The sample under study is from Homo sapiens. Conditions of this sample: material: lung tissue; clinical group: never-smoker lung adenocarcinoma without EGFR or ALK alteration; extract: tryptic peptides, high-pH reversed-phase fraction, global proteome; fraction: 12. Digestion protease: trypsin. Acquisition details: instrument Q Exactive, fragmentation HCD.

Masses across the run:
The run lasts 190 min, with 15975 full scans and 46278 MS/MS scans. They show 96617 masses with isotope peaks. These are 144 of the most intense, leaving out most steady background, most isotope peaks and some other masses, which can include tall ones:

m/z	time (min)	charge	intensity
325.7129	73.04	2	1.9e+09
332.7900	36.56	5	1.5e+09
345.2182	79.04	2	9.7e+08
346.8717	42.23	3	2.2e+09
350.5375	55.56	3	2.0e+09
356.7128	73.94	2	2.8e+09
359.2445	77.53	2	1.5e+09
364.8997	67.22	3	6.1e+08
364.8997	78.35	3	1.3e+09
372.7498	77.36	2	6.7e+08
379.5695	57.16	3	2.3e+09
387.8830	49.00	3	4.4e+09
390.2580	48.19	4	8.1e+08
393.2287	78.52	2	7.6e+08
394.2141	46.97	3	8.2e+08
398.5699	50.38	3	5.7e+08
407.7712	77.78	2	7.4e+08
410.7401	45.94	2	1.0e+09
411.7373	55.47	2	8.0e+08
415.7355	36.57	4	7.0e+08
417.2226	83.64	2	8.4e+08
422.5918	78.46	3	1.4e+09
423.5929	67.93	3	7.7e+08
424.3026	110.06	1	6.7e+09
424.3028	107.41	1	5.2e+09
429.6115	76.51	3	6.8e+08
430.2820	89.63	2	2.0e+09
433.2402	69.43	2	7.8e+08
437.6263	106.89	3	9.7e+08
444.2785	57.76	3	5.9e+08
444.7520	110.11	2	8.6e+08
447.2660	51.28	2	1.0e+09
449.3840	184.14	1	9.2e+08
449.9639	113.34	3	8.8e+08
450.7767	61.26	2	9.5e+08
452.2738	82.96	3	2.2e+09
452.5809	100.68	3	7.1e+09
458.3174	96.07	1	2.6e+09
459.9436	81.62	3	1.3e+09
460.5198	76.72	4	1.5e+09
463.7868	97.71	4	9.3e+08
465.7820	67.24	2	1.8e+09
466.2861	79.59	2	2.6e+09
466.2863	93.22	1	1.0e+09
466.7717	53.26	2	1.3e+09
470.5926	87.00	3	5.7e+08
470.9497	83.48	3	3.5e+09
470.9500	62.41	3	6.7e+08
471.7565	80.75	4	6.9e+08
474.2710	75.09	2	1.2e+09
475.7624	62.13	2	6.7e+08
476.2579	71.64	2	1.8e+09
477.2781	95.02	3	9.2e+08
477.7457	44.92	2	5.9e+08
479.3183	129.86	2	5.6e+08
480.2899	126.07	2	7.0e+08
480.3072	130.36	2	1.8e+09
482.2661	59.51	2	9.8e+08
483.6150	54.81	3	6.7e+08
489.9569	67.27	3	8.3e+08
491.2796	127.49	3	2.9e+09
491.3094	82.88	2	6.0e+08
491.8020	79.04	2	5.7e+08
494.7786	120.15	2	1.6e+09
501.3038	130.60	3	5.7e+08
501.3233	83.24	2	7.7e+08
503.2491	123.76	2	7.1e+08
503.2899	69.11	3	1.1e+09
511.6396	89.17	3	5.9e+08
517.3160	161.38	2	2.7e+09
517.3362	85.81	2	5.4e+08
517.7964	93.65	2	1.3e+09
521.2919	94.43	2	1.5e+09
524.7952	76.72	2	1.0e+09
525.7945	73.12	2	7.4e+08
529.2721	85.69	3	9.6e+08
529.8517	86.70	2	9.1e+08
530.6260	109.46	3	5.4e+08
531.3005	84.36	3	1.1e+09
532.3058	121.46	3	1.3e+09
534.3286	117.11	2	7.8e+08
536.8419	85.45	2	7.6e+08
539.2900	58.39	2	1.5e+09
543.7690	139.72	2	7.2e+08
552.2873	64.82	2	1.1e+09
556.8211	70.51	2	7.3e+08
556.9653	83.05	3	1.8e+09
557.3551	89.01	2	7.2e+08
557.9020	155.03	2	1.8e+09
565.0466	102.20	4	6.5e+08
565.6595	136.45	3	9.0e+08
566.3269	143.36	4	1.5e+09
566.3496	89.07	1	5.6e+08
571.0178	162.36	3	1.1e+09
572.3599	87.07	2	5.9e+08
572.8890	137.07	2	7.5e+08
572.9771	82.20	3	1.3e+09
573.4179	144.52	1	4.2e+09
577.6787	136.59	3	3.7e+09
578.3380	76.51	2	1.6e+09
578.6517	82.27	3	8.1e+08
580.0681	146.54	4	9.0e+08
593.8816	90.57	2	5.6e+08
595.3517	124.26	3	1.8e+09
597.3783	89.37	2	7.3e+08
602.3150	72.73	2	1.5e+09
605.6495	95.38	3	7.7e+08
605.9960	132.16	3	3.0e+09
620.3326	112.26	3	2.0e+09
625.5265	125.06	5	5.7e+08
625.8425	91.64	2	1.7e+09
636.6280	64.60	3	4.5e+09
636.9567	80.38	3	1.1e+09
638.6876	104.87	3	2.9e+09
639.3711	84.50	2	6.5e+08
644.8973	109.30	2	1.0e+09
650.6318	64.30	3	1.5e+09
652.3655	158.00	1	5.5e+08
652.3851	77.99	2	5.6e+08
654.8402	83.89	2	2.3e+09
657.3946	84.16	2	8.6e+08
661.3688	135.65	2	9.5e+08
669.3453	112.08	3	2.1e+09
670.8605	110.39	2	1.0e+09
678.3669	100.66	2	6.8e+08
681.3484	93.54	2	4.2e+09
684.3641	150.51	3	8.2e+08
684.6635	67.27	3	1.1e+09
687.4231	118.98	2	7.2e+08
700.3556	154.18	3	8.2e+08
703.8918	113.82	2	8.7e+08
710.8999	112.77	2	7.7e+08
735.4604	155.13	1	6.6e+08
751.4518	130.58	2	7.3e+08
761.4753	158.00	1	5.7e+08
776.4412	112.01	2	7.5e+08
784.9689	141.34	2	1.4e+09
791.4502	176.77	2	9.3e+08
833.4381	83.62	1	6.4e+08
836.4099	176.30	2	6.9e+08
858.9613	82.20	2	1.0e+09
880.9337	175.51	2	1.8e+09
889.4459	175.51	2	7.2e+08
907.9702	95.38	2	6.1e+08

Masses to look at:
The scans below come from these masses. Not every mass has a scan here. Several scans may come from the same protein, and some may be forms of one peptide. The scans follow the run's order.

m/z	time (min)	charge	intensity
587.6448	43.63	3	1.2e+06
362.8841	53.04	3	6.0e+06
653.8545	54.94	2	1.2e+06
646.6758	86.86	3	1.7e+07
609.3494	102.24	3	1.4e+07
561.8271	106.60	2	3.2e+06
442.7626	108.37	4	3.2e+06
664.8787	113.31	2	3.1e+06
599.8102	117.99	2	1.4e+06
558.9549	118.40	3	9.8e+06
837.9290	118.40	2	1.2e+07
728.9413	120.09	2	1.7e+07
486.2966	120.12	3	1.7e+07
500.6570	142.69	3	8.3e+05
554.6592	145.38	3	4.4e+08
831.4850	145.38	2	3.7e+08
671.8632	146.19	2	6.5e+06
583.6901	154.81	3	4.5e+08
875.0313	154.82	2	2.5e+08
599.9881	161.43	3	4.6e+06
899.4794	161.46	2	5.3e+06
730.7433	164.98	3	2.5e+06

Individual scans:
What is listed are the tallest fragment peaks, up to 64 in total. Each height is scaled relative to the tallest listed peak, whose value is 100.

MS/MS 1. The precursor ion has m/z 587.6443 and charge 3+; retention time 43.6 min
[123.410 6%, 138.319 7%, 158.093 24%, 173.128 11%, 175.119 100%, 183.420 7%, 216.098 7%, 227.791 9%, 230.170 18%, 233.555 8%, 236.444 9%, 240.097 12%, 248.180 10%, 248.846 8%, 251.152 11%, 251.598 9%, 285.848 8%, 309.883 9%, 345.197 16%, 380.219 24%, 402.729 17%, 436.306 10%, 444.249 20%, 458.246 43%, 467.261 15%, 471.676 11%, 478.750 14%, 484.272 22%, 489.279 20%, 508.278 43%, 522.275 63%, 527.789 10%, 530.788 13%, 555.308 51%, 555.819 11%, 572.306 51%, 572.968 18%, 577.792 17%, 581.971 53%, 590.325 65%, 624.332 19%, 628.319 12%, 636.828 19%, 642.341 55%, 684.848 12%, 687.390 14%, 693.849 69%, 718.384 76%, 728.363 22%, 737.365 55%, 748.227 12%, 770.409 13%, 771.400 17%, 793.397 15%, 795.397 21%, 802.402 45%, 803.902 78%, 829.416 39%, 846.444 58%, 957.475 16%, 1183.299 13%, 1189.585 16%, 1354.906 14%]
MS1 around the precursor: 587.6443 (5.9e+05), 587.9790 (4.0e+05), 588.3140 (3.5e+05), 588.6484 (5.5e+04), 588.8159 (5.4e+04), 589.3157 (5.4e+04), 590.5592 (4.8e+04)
Peak annotations: 175.119 (y1 +R); 489.279 (y4 +NSI); 590.325 (y5 +T); 718.384 (y6 +Q); 846.444 (y7 +Q); 1189.585 (y10 +SQQ); 345.197 (b1 +[TMT6plex]-D); 251.152 (b2^2 +R); 458.246 (b6^2); 522.275 (b7^2 +Q); 636.828 (b9^2 +QT); 693.849 (b10^2 +N); 737.365 (b11^2 +S); 158.093 (y1-17); 829.416 (y7-17); 957.475 (y8-17); 478.750 (y8-18^2); 484.272 (b2-17); 555.308 (b3-17); 642.341 (b4-17); 577.792 (b8-17^2); 628.319 (b9-17^2); 684.848 (b10-18^2); 728.363 (b11-18^2); 581.971 (p-17^3); 216.098 (internal-SQ); 230.170 (intact tag)
Match: [TMT6plex]-DRASQQQQTNSIR
How sure: confident
From: Nibrin (NBN, O60934)

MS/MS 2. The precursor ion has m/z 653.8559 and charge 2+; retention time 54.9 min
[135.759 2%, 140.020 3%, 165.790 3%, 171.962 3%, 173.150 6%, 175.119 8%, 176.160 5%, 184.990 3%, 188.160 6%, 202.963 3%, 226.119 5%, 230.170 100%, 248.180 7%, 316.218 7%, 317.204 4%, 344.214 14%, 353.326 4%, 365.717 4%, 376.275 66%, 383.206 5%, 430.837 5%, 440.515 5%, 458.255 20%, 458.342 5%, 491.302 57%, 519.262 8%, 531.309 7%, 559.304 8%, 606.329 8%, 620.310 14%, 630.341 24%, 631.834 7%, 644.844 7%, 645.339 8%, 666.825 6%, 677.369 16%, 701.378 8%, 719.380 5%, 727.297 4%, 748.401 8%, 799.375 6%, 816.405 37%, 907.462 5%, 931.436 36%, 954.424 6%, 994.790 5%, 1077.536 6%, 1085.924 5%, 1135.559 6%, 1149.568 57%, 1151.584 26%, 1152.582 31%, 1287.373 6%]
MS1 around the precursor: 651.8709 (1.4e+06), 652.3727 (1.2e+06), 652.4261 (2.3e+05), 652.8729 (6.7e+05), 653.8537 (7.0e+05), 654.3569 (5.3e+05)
Peak annotations: 376.275 (y1 +K[TMT6plex]); 491.302 (y2 +D); 606.329 (y3 +D); 677.369 (y4 +A); 748.401 (y5 +A); 344.214 (b1 +[TMT6plex]-N); 458.255 (b2 +N); 559.304 (b3 +T); 630.341 (b4 +A); 701.378 (b5 +A); 816.405 (b6 +D); 931.436 (b7 +D); 799.375 (b6-17); 316.218 (a1); 531.309 (a3); 644.844 (p-18^2); 645.339 (p-17^2); 230.170 (intact tag)
Match: [TMT6plex]-NNTAADDK[TMT6plex]
How sure: confident
From: High mobility group protein B1 (HMGB1, P09429) (or a close relative)

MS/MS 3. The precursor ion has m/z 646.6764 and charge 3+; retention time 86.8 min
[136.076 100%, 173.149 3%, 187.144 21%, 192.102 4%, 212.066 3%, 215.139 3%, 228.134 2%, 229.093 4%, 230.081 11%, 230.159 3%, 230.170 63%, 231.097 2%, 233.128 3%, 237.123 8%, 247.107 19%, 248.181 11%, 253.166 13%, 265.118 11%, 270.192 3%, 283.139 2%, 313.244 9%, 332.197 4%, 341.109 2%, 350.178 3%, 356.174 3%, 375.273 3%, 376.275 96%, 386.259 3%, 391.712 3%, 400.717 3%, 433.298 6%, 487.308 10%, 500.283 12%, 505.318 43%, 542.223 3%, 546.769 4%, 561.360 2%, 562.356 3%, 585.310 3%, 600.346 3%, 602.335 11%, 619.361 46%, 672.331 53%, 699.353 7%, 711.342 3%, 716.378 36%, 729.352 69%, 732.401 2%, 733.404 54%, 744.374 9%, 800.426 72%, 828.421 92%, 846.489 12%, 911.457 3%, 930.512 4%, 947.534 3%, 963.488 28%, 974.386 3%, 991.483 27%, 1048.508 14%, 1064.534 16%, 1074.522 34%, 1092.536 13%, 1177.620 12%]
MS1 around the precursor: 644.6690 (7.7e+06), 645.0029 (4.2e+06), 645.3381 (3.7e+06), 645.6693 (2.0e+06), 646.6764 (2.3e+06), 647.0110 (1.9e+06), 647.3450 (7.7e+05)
Peak annotations: 376.275 (y1 +K[TMT6plex]); 505.318 (y2 +E); 253.166 (y2^2); 619.361 (y3 +N); 733.404 (y4 +N); 846.489 (y5 +L); 947.534 (y6 +T); 270.192 (b2 +LR); 500.283 (b4 +TE); 672.331 (b6 +GD); 729.352 (b7 +G); 828.421 (b8 +V); 991.483 (b9 +Y); 1092.536 (b10 +T); 546.769 (b10^2); 487.308 (y2-18); 602.335 (y3-17); 716.378 (y4-17); 930.512 (y6-17); 711.342 (b7-18); 356.174 (b7-18^2); 1074.522 (b10-18); 800.426 (a8); 963.488 (a9); 1064.534 (a10); 187.144 (internal-TL-28); 215.139 (internal-TL); 228.134 (internal-LN); 229.093 (internal-NN); 231.097 (internal-TE); 237.123 (internal-YT-28); 247.107 (internal-YT-18); 265.118 (internal-YT); 136.076 (imm(Y)); 230.170 (intact tag)
Match: LRTEGDGVYTLNNEK[TMT6plex]
How sure: confident
From: Haptoglobin (HP, P00738)

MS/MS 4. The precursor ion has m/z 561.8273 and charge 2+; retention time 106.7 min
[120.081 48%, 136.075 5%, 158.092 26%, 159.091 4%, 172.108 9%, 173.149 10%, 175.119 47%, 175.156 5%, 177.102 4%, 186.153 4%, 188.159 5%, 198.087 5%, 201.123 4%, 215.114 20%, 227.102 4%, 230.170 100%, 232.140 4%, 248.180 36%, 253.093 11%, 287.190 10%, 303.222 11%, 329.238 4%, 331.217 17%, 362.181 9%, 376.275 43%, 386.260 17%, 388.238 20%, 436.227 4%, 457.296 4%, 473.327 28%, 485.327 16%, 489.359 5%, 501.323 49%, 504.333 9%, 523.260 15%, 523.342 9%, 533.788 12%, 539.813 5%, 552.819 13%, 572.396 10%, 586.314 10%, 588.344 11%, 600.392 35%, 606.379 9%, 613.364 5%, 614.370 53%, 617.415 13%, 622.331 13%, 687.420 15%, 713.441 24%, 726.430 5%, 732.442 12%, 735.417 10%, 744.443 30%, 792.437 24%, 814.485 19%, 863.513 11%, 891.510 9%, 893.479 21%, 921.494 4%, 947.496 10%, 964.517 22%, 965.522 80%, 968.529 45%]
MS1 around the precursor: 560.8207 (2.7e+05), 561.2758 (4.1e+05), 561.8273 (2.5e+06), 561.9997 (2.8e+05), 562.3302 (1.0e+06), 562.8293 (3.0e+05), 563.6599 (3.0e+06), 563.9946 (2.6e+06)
Peak annotations: 175.119 (y1 +R); 232.140 (y2 +G); 436.227 (y4 +GF); 523.260 (y5 +S); 622.331 (y6 +V); 735.417 (y7 +I); 792.437 (y8 +G); 331.217 (b1 +[TMT6plex]-T); 388.238 (b2 +G); 501.323 (b3 +I); 600.392 (b4 +V); 687.420 (b5 +S); 744.443 (b6 +G); 891.510 (b7 +F); 158.092 (y1-17); 215.114 (y2-17); 362.181 (y3-17); 726.430 (b6-18); 303.222 (a1); 473.327 (a3); 572.396 (a4); 863.513 (a7); 552.819 (p-18^2); 120.081 (imm(F)); 230.170 (intact tag)
Match: [TMT6plex]-TGIVSGFGR
How sure: confident
From: Coagulation factor X (F10, P00742)

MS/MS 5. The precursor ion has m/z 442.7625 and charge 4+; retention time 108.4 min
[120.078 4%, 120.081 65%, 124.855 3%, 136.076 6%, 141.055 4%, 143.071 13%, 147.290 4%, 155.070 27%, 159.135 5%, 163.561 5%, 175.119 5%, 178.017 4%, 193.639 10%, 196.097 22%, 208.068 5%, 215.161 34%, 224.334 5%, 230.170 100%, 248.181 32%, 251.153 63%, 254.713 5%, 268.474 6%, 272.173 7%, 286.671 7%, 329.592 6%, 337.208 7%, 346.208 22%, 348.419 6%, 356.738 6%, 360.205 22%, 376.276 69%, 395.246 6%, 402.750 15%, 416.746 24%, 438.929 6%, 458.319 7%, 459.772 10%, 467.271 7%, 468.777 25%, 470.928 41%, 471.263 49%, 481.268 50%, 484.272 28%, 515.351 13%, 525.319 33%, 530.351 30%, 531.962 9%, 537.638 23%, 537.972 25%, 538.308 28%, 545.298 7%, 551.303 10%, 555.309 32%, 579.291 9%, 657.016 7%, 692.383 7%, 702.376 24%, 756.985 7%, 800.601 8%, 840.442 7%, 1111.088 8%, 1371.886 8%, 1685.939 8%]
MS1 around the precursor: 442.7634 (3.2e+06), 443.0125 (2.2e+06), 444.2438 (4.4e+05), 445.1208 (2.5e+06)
Peak annotations: 376.276 (y1 +K[TMT6plex]); 468.777 (y5^2); 525.319 (y6^2 +L); 193.639 (b1^2 +[TMT6plex]-R); 251.153 (b2^2 +D); 286.671 (b3^2 +A); 360.205 (b4^2 +F); 416.746 (b5^2 +L); 481.268 (b6^2 +E); 545.298 (b7^2 +Q); 515.351 (y2-17); 459.772 (y5-18^2); 484.272 (b2-17); 555.309 (b3-17); 702.376 (b4-17); 120.081 (imm(F)); 230.170 (intact tag)
Match: [TMT6plex]-RDAFLEQFRK[TMT6plex]
How sure: confident
From: Tubulin gamma-2 chain (TUBG2, Q9NRH3)

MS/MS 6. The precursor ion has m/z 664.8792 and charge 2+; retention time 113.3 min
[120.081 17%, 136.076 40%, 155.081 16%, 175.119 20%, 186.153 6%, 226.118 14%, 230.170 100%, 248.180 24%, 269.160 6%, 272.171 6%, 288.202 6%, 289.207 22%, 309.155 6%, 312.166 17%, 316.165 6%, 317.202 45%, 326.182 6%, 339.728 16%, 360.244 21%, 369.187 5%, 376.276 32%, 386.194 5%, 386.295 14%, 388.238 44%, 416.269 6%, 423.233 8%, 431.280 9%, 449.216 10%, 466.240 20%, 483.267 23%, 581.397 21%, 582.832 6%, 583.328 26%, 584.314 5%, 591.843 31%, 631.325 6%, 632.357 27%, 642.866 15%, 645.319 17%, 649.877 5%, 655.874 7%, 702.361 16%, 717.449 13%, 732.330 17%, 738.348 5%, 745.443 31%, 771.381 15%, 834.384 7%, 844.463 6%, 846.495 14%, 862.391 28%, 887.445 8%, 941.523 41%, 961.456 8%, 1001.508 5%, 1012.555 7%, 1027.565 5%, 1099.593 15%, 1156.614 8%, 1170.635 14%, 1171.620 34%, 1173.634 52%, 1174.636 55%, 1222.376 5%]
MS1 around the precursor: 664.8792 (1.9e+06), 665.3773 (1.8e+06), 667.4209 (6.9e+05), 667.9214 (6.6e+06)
Peak annotations: 175.119 (y1 +R); 483.267 (y5); 584.314 (y6 +T); 844.463 (y8 +FL); 941.523 (y9 +P); 1012.555 (y10 +A); 317.202 (b1 +[TMT6plex]-S); 388.238 (b2 +A); 632.357 (b4 +PF); 745.443 (b5 +L); 846.495 (b6 +T); 312.166 (y3-17); 369.187 (y4-17); 466.240 (y5-17); 289.207 (a1); 360.244 (a2); 717.449 (a5); 655.874 (p-18^2); 309.155 (internal-PGPG); 316.165 (internal-APF); 120.081 (imm(F)); 230.170 (intact tag)
Match: [TMT6plex]-SAPFLTPGPGR
How sure: confident
From: Ciliary microtubule associated protein 1B (CIMAP1B, A8MYP8)

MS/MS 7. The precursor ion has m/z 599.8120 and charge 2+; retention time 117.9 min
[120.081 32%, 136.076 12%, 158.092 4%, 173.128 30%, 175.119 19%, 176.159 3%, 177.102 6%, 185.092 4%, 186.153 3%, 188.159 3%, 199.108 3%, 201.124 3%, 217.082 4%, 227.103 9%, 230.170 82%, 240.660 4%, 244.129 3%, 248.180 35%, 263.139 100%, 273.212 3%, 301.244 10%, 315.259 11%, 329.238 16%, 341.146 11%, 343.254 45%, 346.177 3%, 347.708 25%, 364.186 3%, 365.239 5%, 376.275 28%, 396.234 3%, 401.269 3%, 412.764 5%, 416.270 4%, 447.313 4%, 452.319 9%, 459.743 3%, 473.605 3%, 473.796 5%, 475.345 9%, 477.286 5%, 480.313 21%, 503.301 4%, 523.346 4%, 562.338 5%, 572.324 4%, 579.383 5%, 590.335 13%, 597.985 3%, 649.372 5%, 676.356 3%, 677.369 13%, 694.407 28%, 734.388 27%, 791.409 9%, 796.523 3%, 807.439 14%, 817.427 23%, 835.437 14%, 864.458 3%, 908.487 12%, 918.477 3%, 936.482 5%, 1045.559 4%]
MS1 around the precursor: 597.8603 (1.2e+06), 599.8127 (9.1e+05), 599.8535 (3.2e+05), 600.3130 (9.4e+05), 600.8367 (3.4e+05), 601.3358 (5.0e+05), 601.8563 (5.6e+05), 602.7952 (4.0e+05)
Peak annotations: 263.139 (y2 +PF); 364.186 (y3 +T); 329.238 (b1 +[TMT6plex]-V); 416.270 (b2 +S); 503.301 (b3 +S); 590.335 (b4 +S); 677.369 (b5 +S); 734.388 (b6 +G); 835.437 (b7 +T); 936.482 (b8 +T); 346.177 (y3-18); 572.324 (b4-18); 817.427 (b7-18); 918.477 (b8-18); 301.244 (a1); 562.338 (a4); 649.372 (a5); 807.439 (a7); 908.487 (a8); 120.081 (imm(F)); 230.170 (intact tag)
Match: [TMT6plex]-VSSSSGTTPF
How sure: confident
From: CLIP-associating protein 1 (CLASP1, Q7Z460)

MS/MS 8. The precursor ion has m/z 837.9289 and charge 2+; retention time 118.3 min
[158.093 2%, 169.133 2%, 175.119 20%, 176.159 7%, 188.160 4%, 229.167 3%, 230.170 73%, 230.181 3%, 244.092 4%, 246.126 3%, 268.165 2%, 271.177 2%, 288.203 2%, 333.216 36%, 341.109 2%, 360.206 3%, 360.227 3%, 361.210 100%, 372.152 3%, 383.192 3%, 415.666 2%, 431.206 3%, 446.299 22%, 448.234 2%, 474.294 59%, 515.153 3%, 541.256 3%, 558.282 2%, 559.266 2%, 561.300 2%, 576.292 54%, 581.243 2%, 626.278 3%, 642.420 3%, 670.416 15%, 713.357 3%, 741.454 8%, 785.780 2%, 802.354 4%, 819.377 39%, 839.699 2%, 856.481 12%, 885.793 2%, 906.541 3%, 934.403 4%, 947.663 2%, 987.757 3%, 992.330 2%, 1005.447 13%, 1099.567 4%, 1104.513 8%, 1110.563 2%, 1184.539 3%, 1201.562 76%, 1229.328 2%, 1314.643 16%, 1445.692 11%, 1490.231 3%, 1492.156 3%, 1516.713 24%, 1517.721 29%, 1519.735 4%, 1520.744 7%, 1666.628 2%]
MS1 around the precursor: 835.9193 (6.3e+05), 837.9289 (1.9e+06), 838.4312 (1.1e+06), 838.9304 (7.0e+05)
Peak annotations: 175.119 (y1 +R); 288.203 (y2 +I); 448.234 (y3 +C[Carbamidomethyl]); 576.292 (y4 +Q); 819.377 (y6 +QD); 934.403 (y7 +D); 1005.447 (y8 +A); 1104.513 (y9 +V); 1201.562 (y10 +P); 1314.643 (y11 +L); 361.210 (b1 +[TMT6plex]-M); 474.294 (b2 +L); 670.416 (b4 +PV); 741.454 (b5 +A); 856.481 (b6 +D); 1099.567 (b8 +QD); 158.093 (y1-17); 271.177 (y2-17); 431.206 (y3-17); 558.282 (y4-18); 559.266 (y4-17); 802.354 (y6-17); 1184.539 (y10-17); 333.216 (a1); 446.299 (a2); 642.420 (a4); 244.092 (internal-DQ); 268.165 (internal-PVA); 372.152 (internal-QDQ); 383.192 (internal-PVAD); 626.278 (internal-PVADQD); 230.170 (intact tag)
Match: [TMT6plex]-MLPVADQDQC[Carbamidomethyl]IR
How sure: confident
From: Haptoglobin (HP, P00738)

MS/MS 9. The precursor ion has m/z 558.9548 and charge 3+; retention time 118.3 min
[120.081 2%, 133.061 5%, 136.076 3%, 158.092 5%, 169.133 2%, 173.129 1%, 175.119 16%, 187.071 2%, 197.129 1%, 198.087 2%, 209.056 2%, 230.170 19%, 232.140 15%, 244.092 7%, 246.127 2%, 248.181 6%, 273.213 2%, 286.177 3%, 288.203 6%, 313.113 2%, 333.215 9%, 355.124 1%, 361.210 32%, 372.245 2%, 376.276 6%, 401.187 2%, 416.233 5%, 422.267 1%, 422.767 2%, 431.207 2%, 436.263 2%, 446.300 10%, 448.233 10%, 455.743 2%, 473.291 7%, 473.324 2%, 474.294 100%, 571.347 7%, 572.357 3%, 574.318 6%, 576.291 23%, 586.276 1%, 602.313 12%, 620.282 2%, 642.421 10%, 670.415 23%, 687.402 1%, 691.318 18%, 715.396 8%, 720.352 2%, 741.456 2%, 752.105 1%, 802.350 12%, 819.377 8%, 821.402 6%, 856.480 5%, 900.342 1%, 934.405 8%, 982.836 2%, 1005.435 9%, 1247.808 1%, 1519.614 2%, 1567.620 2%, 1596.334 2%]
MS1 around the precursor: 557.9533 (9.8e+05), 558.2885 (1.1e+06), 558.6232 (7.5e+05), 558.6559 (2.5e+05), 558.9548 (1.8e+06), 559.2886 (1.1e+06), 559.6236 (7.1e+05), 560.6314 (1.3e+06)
The same neutral mass as scan 8, at another charge and at about the same time. The peaks in common include that scan's b6, y1, y2, y3, y4, y6, y7 and y8.
Peak annotations: 175.119 (y1 +R); 288.203 (y2 +I); 448.233 (y3 +C[Carbamidomethyl]); 576.291 (y4 +Q); 691.318 (y5 +D); 819.377 (y6 +Q); 934.405 (y7 +D); 1005.435 (y8 +A); 361.210 (b1 +[TMT6plex]-M); 474.294 (b2 +L); 571.347 (b3 +P); 670.415 (b4 +V); 741.456 (b5 +A); 856.480 (b6 +D); 158.092 (y1-17); 431.207 (y3-17); 802.350 (y6-17); 401.187 (y6-18^2); 333.215 (a1); 446.300 (a2); 642.421 (a4); 169.133 (internal-PV-28); 187.071 (internal-AD); 197.129 (internal-PV); 244.092 (internal-DQ); 230.170 (intact tag)
Match: [TMT6plex]-MLPVADQDQC[Carbamidomethyl]IR
How sure: confident
From: Haptoglobin (HP, P00738)

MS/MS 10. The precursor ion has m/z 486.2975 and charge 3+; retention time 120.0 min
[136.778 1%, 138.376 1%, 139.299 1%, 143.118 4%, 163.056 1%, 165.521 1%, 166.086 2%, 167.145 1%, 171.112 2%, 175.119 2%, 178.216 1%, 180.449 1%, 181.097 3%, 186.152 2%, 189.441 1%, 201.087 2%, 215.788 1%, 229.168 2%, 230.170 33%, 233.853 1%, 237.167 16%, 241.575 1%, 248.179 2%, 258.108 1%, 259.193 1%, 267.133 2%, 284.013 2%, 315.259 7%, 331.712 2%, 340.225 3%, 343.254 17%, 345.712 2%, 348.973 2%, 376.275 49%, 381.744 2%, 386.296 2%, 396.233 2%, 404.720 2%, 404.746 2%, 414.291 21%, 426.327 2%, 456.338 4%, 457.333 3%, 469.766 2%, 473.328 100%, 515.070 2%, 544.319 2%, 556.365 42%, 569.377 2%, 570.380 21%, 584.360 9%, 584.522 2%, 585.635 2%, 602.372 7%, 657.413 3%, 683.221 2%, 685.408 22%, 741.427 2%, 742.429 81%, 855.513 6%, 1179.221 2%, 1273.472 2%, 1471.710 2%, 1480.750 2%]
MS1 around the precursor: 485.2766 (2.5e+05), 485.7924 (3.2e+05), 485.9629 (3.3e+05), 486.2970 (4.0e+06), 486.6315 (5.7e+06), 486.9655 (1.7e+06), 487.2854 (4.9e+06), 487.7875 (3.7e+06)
Peak annotations: 376.275 (y1 +K[TMT6plex]); 473.328 (y2 +P); 237.167 (y2^2); 602.372 (y3 +E); 343.254 (b1 +[TMT6plex]-L); 414.291 (b2 +A); 556.365 (b4 +AA); 685.408 (b5 +E); 742.429 (b6 +G); 855.513 (b7 +L); 584.360 (y3-18); 315.259 (a1); 386.296 (a2); 457.333 (a3); 657.413 (a5); 143.118 (internal-GL-28); 171.112 (internal-GL); 201.087 (internal-AE); 258.108 (internal-AEG); 230.170 (intact tag)
Match: [TMT6plex]-LAAAEGLEPK[TMT6plex]
How sure: confident
From: Protein phosphatase inhibitor 2 (PPP1R2, P41236) (or a close relative)

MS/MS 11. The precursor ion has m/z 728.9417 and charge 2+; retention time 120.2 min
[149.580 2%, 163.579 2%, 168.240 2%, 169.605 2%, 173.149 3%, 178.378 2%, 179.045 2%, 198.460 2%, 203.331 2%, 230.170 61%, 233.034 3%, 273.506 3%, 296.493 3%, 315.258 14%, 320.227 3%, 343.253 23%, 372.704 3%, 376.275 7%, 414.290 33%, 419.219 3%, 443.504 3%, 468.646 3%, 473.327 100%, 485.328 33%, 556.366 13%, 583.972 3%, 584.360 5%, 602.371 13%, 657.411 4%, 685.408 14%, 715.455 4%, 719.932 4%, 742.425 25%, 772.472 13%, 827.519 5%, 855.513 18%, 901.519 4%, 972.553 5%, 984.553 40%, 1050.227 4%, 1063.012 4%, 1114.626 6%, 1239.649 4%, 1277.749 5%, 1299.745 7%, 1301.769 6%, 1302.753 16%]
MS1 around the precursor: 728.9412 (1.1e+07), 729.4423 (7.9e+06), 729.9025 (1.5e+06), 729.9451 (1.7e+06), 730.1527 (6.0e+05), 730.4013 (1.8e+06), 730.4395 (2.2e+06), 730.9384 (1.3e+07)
The same neutral mass as scan 10, at another charge and at about the same time. The peaks in common include that scan's b2, b4, b5, b6, b7, y1, y2 and y3.
Peak annotations: 376.275 (y1 +K[TMT6plex]); 473.327 (y2 +P); 602.371 (y3 +E); 715.455 (y4 +L); 772.472 (y5 +G); 901.519 (y6 +E); 972.553 (y7 +A); 1114.626 (y9 +AA); 343.253 (b1 +[TMT6plex]-L); 414.290 (b2 +A); 485.328 (b3 +A); 556.366 (b4 +A); 685.408 (b5 +E); 742.425 (b6 +G); 855.513 (b7 +L); 984.553 (b8 +E); 584.360 (y3-18); 315.258 (a1); 657.411 (a5); 827.519 (a7); 719.932 (p-18^2); 230.170 (intact tag)
Match: [TMT6plex]-LAAAEGLEPK[TMT6plex]
How sure: confident
From: Protein phosphatase inhibitor 2 (PPP1R2, P41236) (or a close relative)

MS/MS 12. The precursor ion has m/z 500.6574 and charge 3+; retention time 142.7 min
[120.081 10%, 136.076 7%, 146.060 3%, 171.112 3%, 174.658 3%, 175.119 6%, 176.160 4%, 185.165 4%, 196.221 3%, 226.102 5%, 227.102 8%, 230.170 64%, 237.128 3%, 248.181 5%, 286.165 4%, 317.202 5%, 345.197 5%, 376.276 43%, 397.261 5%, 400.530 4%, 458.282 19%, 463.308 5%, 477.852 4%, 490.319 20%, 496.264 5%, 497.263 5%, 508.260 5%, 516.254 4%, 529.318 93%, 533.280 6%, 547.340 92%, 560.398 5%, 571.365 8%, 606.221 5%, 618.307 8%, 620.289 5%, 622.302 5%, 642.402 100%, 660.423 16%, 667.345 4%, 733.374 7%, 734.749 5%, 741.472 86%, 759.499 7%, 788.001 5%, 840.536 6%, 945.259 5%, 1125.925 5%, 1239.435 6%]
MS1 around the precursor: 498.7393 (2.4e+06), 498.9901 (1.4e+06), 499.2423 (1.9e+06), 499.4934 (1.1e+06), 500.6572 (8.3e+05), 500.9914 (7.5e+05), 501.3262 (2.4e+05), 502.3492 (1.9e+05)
Peak annotations: 376.276 (y1 +K[TMT6plex]); 490.319 (y2 +N); 547.340 (y3 +G); 660.423 (y4 +L); 759.499 (y5 +V); 458.282 (b2 +[TMT6plex]-EV); 529.318 (b3 +A); 642.402 (b4 +I); 741.472 (b5 +V); 840.536 (b6 +V); 171.112 (internal-VA); 230.170 (intact tag)
Match: [TMT6plex]-EVAIVVLGNK[TMT6plex]
How sure: confident
From: NF-kappa-B inhibitor-interacting Ras-like protein 1 (NKIRAS1, Q9NYS0)

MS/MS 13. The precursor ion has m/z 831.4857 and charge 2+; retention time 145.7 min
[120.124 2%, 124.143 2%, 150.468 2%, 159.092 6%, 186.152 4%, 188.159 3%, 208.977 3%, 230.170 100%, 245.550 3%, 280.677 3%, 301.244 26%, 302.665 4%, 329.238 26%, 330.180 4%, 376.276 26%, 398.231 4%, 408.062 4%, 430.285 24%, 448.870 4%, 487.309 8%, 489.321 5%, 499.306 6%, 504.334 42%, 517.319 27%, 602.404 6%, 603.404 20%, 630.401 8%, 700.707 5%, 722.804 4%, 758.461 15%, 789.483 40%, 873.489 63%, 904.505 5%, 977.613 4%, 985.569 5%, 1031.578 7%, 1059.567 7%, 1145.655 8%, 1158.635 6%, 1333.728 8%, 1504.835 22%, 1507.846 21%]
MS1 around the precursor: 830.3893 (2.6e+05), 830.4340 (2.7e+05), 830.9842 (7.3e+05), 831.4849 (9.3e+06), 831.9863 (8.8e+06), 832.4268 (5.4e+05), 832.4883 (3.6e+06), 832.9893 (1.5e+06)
Peak annotations: 376.276 (y1 +K[TMT6plex]); 504.334 (y2 +Q); 603.404 (y3 +V); 789.483 (y4 +W); 904.505 (y5 +D); 1145.655 (y7 +IQ); 1333.728 (y9 +TS); 329.238 (b1 +[TMT6plex]-V); 430.285 (b2 +T); 517.319 (b3 +S); 630.401 (b4 +I); 758.461 (b5 +Q); 873.489 (b6 +D); 1059.567 (b7 +W); 1158.635 (b8 +V); 487.309 (y2-17); 499.306 (b3-18); 301.244 (a1); 489.321 (a3); 602.404 (a4); 1031.578 (a7); 159.092 (imm(W)); 230.170 (intact tag)
Match: [TMT6plex]-VTSIQDWVQK[TMT6plex]
How sure: confident
From: Haptoglobin (HP, P00738)

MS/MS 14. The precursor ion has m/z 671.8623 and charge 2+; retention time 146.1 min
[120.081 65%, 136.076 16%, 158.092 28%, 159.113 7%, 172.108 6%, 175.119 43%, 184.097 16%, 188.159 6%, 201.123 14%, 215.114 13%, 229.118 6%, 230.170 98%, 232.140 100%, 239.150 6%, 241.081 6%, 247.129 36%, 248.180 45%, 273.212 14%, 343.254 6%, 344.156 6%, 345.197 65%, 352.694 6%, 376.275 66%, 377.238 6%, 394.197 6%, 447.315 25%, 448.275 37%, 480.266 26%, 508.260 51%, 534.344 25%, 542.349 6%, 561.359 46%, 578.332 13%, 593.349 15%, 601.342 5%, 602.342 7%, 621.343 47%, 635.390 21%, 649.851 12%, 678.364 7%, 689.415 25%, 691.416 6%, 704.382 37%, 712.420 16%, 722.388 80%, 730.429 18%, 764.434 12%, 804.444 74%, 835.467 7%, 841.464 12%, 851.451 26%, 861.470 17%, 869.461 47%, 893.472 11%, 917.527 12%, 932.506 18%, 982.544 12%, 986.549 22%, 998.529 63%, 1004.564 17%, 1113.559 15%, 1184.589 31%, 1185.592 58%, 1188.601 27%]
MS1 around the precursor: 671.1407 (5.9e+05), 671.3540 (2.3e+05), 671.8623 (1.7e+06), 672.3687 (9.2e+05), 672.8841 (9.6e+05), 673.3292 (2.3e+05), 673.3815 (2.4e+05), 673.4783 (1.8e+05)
Peak annotations: 175.119 (y1 +R); 232.140 (y2 +G); 835.467 (y7); 998.529 (y8 +Y); 345.197 (b1 +[TMT6plex]-D); 508.260 (b2 +Y); 621.343 (b3 +I); 722.388 (b4 +T); 869.461 (b5 +F); 982.544 (b6 +I); 158.092 (y1-17); 215.114 (y2-17); 344.156 (y3-17); 352.694 (y6-18^2); 704.382 (b4-18); 851.451 (b5-18); 480.266 (a2); 593.349 (a3); 841.464 (a5); 120.081 (imm(F)); 136.076 (imm(Y)); 230.170 (intact tag)
Match: [TMT6plex]-DYITFIEGR
How sure: confident
From: Membrane-bound glycerophospholipid O-acyltransferase 2 (MBOAT2, Q6ZWT7)

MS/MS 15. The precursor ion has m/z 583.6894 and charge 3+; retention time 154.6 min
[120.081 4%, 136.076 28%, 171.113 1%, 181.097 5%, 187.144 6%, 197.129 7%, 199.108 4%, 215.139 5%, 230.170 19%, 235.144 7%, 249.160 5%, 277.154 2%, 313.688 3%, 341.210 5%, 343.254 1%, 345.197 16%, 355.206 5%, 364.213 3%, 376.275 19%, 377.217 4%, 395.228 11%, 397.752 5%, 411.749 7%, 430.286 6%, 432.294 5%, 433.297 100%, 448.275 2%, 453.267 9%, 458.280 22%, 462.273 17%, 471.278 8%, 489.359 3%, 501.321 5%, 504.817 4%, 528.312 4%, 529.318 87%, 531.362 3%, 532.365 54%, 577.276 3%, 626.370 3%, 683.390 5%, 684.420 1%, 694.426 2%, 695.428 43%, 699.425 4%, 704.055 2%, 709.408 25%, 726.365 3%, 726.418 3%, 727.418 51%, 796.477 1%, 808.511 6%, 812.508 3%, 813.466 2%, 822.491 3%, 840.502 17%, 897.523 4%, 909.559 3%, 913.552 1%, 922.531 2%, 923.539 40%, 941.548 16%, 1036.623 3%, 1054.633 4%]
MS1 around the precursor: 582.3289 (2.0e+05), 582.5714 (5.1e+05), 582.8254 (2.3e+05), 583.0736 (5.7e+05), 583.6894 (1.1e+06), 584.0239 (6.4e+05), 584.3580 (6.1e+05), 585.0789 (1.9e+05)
Peak annotations: 376.275 (y1 +K[TMT6plex]); 433.297 (y2 +G); 532.365 (y3 +V); 695.428 (y4 +Y); 808.511 (y5 +L); 909.559 (y6 +T); 345.197 (b1 +[TMT6plex]-D); 458.280 (b2 +I); 529.318 (b3 +A); 626.370 (b4 +P); 727.418 (b5 +T); 840.502 (b6 +L); 941.548 (b7 +T); 1054.633 (b8 +L); 694.426 (y11-17^2); 709.408 (b5-18); 822.491 (b6-18); 923.539 (b7-18); 1036.623 (b8-18); 430.286 (a2); 501.321 (a3); 699.425 (a5); 812.508 (a6); 913.552 (a7); 171.113 (internal-PT-28); 181.097 (internal-PT-18); 187.144 (internal-TL-28); 197.129 (internal-TL-18); 199.108 (internal-PT); 215.139 (internal-TL); 249.160 (internal-LY-28); 277.154 (internal-LY); 136.076 (imm(Y)); 230.170 (intact tag)
Match: [TMT6plex]-DIAPTLTLYVGK[TMT6plex]
How sure: confident
From: Haptoglobin (HP, P00738) (or a close relative)

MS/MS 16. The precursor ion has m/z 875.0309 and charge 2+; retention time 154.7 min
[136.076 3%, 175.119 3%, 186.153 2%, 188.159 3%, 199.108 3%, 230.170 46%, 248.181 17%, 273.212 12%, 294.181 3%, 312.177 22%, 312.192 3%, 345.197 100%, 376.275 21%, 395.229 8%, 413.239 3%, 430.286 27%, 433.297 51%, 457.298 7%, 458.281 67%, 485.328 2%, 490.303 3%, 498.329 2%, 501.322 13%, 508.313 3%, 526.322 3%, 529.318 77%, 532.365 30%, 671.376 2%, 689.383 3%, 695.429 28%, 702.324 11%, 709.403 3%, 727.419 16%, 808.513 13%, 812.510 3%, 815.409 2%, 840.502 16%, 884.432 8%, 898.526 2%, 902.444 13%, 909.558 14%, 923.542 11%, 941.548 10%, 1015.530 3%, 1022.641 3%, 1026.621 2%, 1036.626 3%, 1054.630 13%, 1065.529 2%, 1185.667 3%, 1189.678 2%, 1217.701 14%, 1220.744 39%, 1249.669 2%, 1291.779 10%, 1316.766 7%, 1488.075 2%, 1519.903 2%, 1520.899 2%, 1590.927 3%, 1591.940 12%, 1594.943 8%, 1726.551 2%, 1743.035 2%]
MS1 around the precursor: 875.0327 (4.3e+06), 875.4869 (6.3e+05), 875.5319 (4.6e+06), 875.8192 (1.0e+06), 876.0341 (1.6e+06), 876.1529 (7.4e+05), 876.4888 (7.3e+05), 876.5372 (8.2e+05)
Same neutral mass as scan 15, in a different charge state and at about the same time. Recurring here: scan 15's b7, b8, y1, y2, y3, y4, y5 and y6.
Peak annotations: 376.275 (y1 +K[TMT6plex]); 433.297 (y2 +G); 532.365 (y3 +V); 695.429 (y4 +Y); 808.513 (y5 +L); 909.558 (y6 +T); 1022.641 (y7 +L); 1220.744 (y9 +PT); 1291.779 (y10 +A); 345.197 (b1 +[TMT6plex]-D); 458.281 (b2 +I); 529.318 (b3 +A); 727.419 (b5 +PT); 840.502 (b6 +L); 941.548 (b7 +T); 1054.630 (b8 +L); 1217.701 (b9 +Y); 1316.766 (b10 +V); 709.403 (b5-18); 923.542 (b7-18); 1036.626 (b8-18); 430.286 (a2); 501.322 (a3); 812.510 (a6); 199.108 (internal-PT); 294.181 (internal-PTL-18); 312.192 (internal-PTL); 413.239 (internal-PTLT); 526.322 (internal-PTLTL); 689.383 (internal-PTLTLY); 136.076 (imm(Y)); 230.170 (intact tag)
Match: [TMT6plex]-DIAPTLTLYVGK[TMT6plex]
How sure: confident
From: Haptoglobin (HP, P00738) (or a close relative)

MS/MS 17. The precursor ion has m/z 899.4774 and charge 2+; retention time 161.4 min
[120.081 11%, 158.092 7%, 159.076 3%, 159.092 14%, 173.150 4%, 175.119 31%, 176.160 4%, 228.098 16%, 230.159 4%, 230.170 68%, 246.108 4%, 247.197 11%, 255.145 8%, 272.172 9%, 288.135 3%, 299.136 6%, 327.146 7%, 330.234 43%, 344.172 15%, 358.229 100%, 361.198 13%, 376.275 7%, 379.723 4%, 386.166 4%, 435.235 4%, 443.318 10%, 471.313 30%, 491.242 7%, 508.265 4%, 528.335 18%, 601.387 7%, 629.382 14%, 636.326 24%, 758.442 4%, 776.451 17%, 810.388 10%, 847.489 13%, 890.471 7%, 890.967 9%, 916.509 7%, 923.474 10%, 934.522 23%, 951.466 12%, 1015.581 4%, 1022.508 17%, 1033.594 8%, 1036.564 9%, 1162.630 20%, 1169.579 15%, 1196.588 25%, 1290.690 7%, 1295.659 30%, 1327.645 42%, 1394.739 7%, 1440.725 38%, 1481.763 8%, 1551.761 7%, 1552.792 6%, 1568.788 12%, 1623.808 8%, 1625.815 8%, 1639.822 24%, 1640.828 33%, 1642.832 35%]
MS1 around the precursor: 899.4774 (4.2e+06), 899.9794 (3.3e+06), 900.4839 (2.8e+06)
Peak annotations: 175.119 (y1 +R); 361.198 (y2 +W); 508.265 (y3 +F); 636.326 (y4 +Q); 951.466 (y7 +SVE); 1022.508 (y8 +A); 1169.579 (y9 +F); 1327.645 (y11 +GT); 1440.725 (y12 +I); 358.229 (b1 +[TMT6plex]-Q); 471.313 (b2 +I); 528.335 (b3 +G); 629.382 (b4 +T); 776.451 (b5 +F); 847.489 (b6 +A); 934.522 (b7 +S); 1033.594 (b8 +V); 1162.630 (b9 +E); 1290.690 (b10 +Q); 158.092 (y1-17); 344.172 (y2-17); 491.242 (y3-17); 758.442 (b5-18); 916.509 (b7-18); 1015.581 (b8-18); 330.234 (a1); 443.318 (a2); 601.387 (a4); 890.471 (p-18^2); 890.967 (p-17^2); 159.076 (internal-GT); 120.081 (imm(F)); 159.092 (imm(W)); 230.170 (intact tag)
Match: [TMT6plex]-QIGTFASVEQFWR
How sure: confident
From: Eukaryotic translation initiation factor 4E type 2 (EIF4E2, O60573)

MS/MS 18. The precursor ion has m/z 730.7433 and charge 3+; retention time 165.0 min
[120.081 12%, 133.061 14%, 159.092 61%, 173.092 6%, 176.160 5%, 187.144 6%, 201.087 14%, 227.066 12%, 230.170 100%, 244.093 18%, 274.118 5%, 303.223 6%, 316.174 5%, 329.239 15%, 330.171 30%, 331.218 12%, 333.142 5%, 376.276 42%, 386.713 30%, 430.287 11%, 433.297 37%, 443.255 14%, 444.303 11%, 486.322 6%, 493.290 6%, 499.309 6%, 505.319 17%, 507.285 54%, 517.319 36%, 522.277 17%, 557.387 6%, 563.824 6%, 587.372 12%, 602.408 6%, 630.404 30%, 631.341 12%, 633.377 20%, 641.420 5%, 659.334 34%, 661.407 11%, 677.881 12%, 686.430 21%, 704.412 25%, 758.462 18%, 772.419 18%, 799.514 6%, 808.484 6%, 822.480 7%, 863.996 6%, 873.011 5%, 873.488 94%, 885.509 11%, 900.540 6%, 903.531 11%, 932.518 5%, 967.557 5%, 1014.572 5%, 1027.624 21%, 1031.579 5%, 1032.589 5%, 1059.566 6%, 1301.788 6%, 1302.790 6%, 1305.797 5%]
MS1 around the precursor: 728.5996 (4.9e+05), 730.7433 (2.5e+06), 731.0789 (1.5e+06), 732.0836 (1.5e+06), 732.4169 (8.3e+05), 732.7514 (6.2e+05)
Compared with scan 13, this peptide measures about 528.25 Da heavier. Shared peaks include that scan's b1, b2, b3, b4, b5, b6 and b7. Shifted by that mass: that scan's y2 to 1032.589 (y7 here).
Peak annotations: 133.061 (y1 +N); 333.142 (y3 +AE); 1032.589 (y7); 329.239 (b1 +[TMT6plex]-V); 430.287 (b2 +T); 517.319 (b3 +S); 630.404 (b4 +I); 758.462 (b5 +Q); 873.488 (b6 +D); 1059.566 (b7 +W); 822.480 (b10^2 +VQK[TMT6plex]); 873.011 (b11^2 +T); 244.093 (y2-18); 1014.572 (y7-18); 499.309 (b3-18); 863.996 (b11-18^2); 602.408 (a4); 1031.579 (a7); 587.372 (internal-QK[TMT6plex]T); 159.092 (imm(W)); 230.170 (intact tag)
Match: [TMT6plex]-VTSIQDWVQK[TMT6plex]TIAEN
How sure: confident
From: Haptoglobin (HP, P00738)

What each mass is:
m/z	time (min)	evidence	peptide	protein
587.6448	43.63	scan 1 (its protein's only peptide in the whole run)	[TMT6plex]-DRASQQQQTNSIR	NBN (rests on one peptide)
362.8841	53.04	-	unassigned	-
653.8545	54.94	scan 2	[TMT6plex]-NNTAADDK[TMT6plex]	HMGB1 (or a close relative)
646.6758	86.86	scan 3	LRTEGDGVYTLNNEK[TMT6plex]	HP
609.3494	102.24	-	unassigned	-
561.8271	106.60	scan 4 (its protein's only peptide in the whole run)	[TMT6plex]-TGIVSGFGR	F10 (rests on one peptide)
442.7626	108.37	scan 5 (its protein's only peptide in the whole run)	[TMT6plex]-RDAFLEQFRK[TMT6plex]	TUBG2 (rests on one peptide)
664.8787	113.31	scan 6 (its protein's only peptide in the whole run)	[TMT6plex]-SAPFLTPGPGR	CIMAP1B (rests on one peptide)
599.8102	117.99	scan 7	[TMT6plex]-VSSSSGTTPF	CLASP1
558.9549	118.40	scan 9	[TMT6plex]-MLPVADQDQC[Carbamidomethyl]IR	HP
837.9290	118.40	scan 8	[TMT6plex]-MLPVADQDQC[Carbamidomethyl]IR	HP
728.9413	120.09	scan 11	[TMT6plex]-LAAAEGLEPK[TMT6plex]	PPP1R2 (or a close relative)
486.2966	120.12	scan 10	[TMT6plex]-LAAAEGLEPK[TMT6plex]	PPP1R2 (or a close relative)
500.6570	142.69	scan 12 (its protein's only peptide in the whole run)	[TMT6plex]-EVAIVVLGNK[TMT6plex]	NKIRAS1 (rests on one peptide)
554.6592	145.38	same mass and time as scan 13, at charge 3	[TMT6plex]-VTSIQDWVQK[TMT6plex]	HP
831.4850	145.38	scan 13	[TMT6plex]-VTSIQDWVQK[TMT6plex]	HP
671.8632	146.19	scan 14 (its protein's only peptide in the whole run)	[TMT6plex]-DYITFIEGR	MBOAT2 (rests on one peptide)
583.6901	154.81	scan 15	[TMT6plex]-DIAPTLTLYVGK[TMT6plex]	HP (or a close relative)
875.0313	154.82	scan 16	[TMT6plex]-DIAPTLTLYVGK[TMT6plex]	HP (or a close relative)
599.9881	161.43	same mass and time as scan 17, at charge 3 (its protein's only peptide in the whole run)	[TMT6plex]-QIGTFASVEQFWR	EIF4E2 (rests on one peptide)
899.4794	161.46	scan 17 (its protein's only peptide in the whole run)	[TMT6plex]-QIGTFASVEQFWR	EIF4E2 (rests on one peptide)
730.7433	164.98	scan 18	[TMT6plex]-VTSIQDWVQK[TMT6plex]TIAEN	HP

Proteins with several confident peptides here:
- Scans 3, 8, 9, 13, 15, 16 and 18: 5 peptides of Haptoglobin (HP, P00738). These scans cover residues 117-131, 216-227, 300-311 and 392-406 of its 406 residues. 1 of the peptides could also come from a close relative.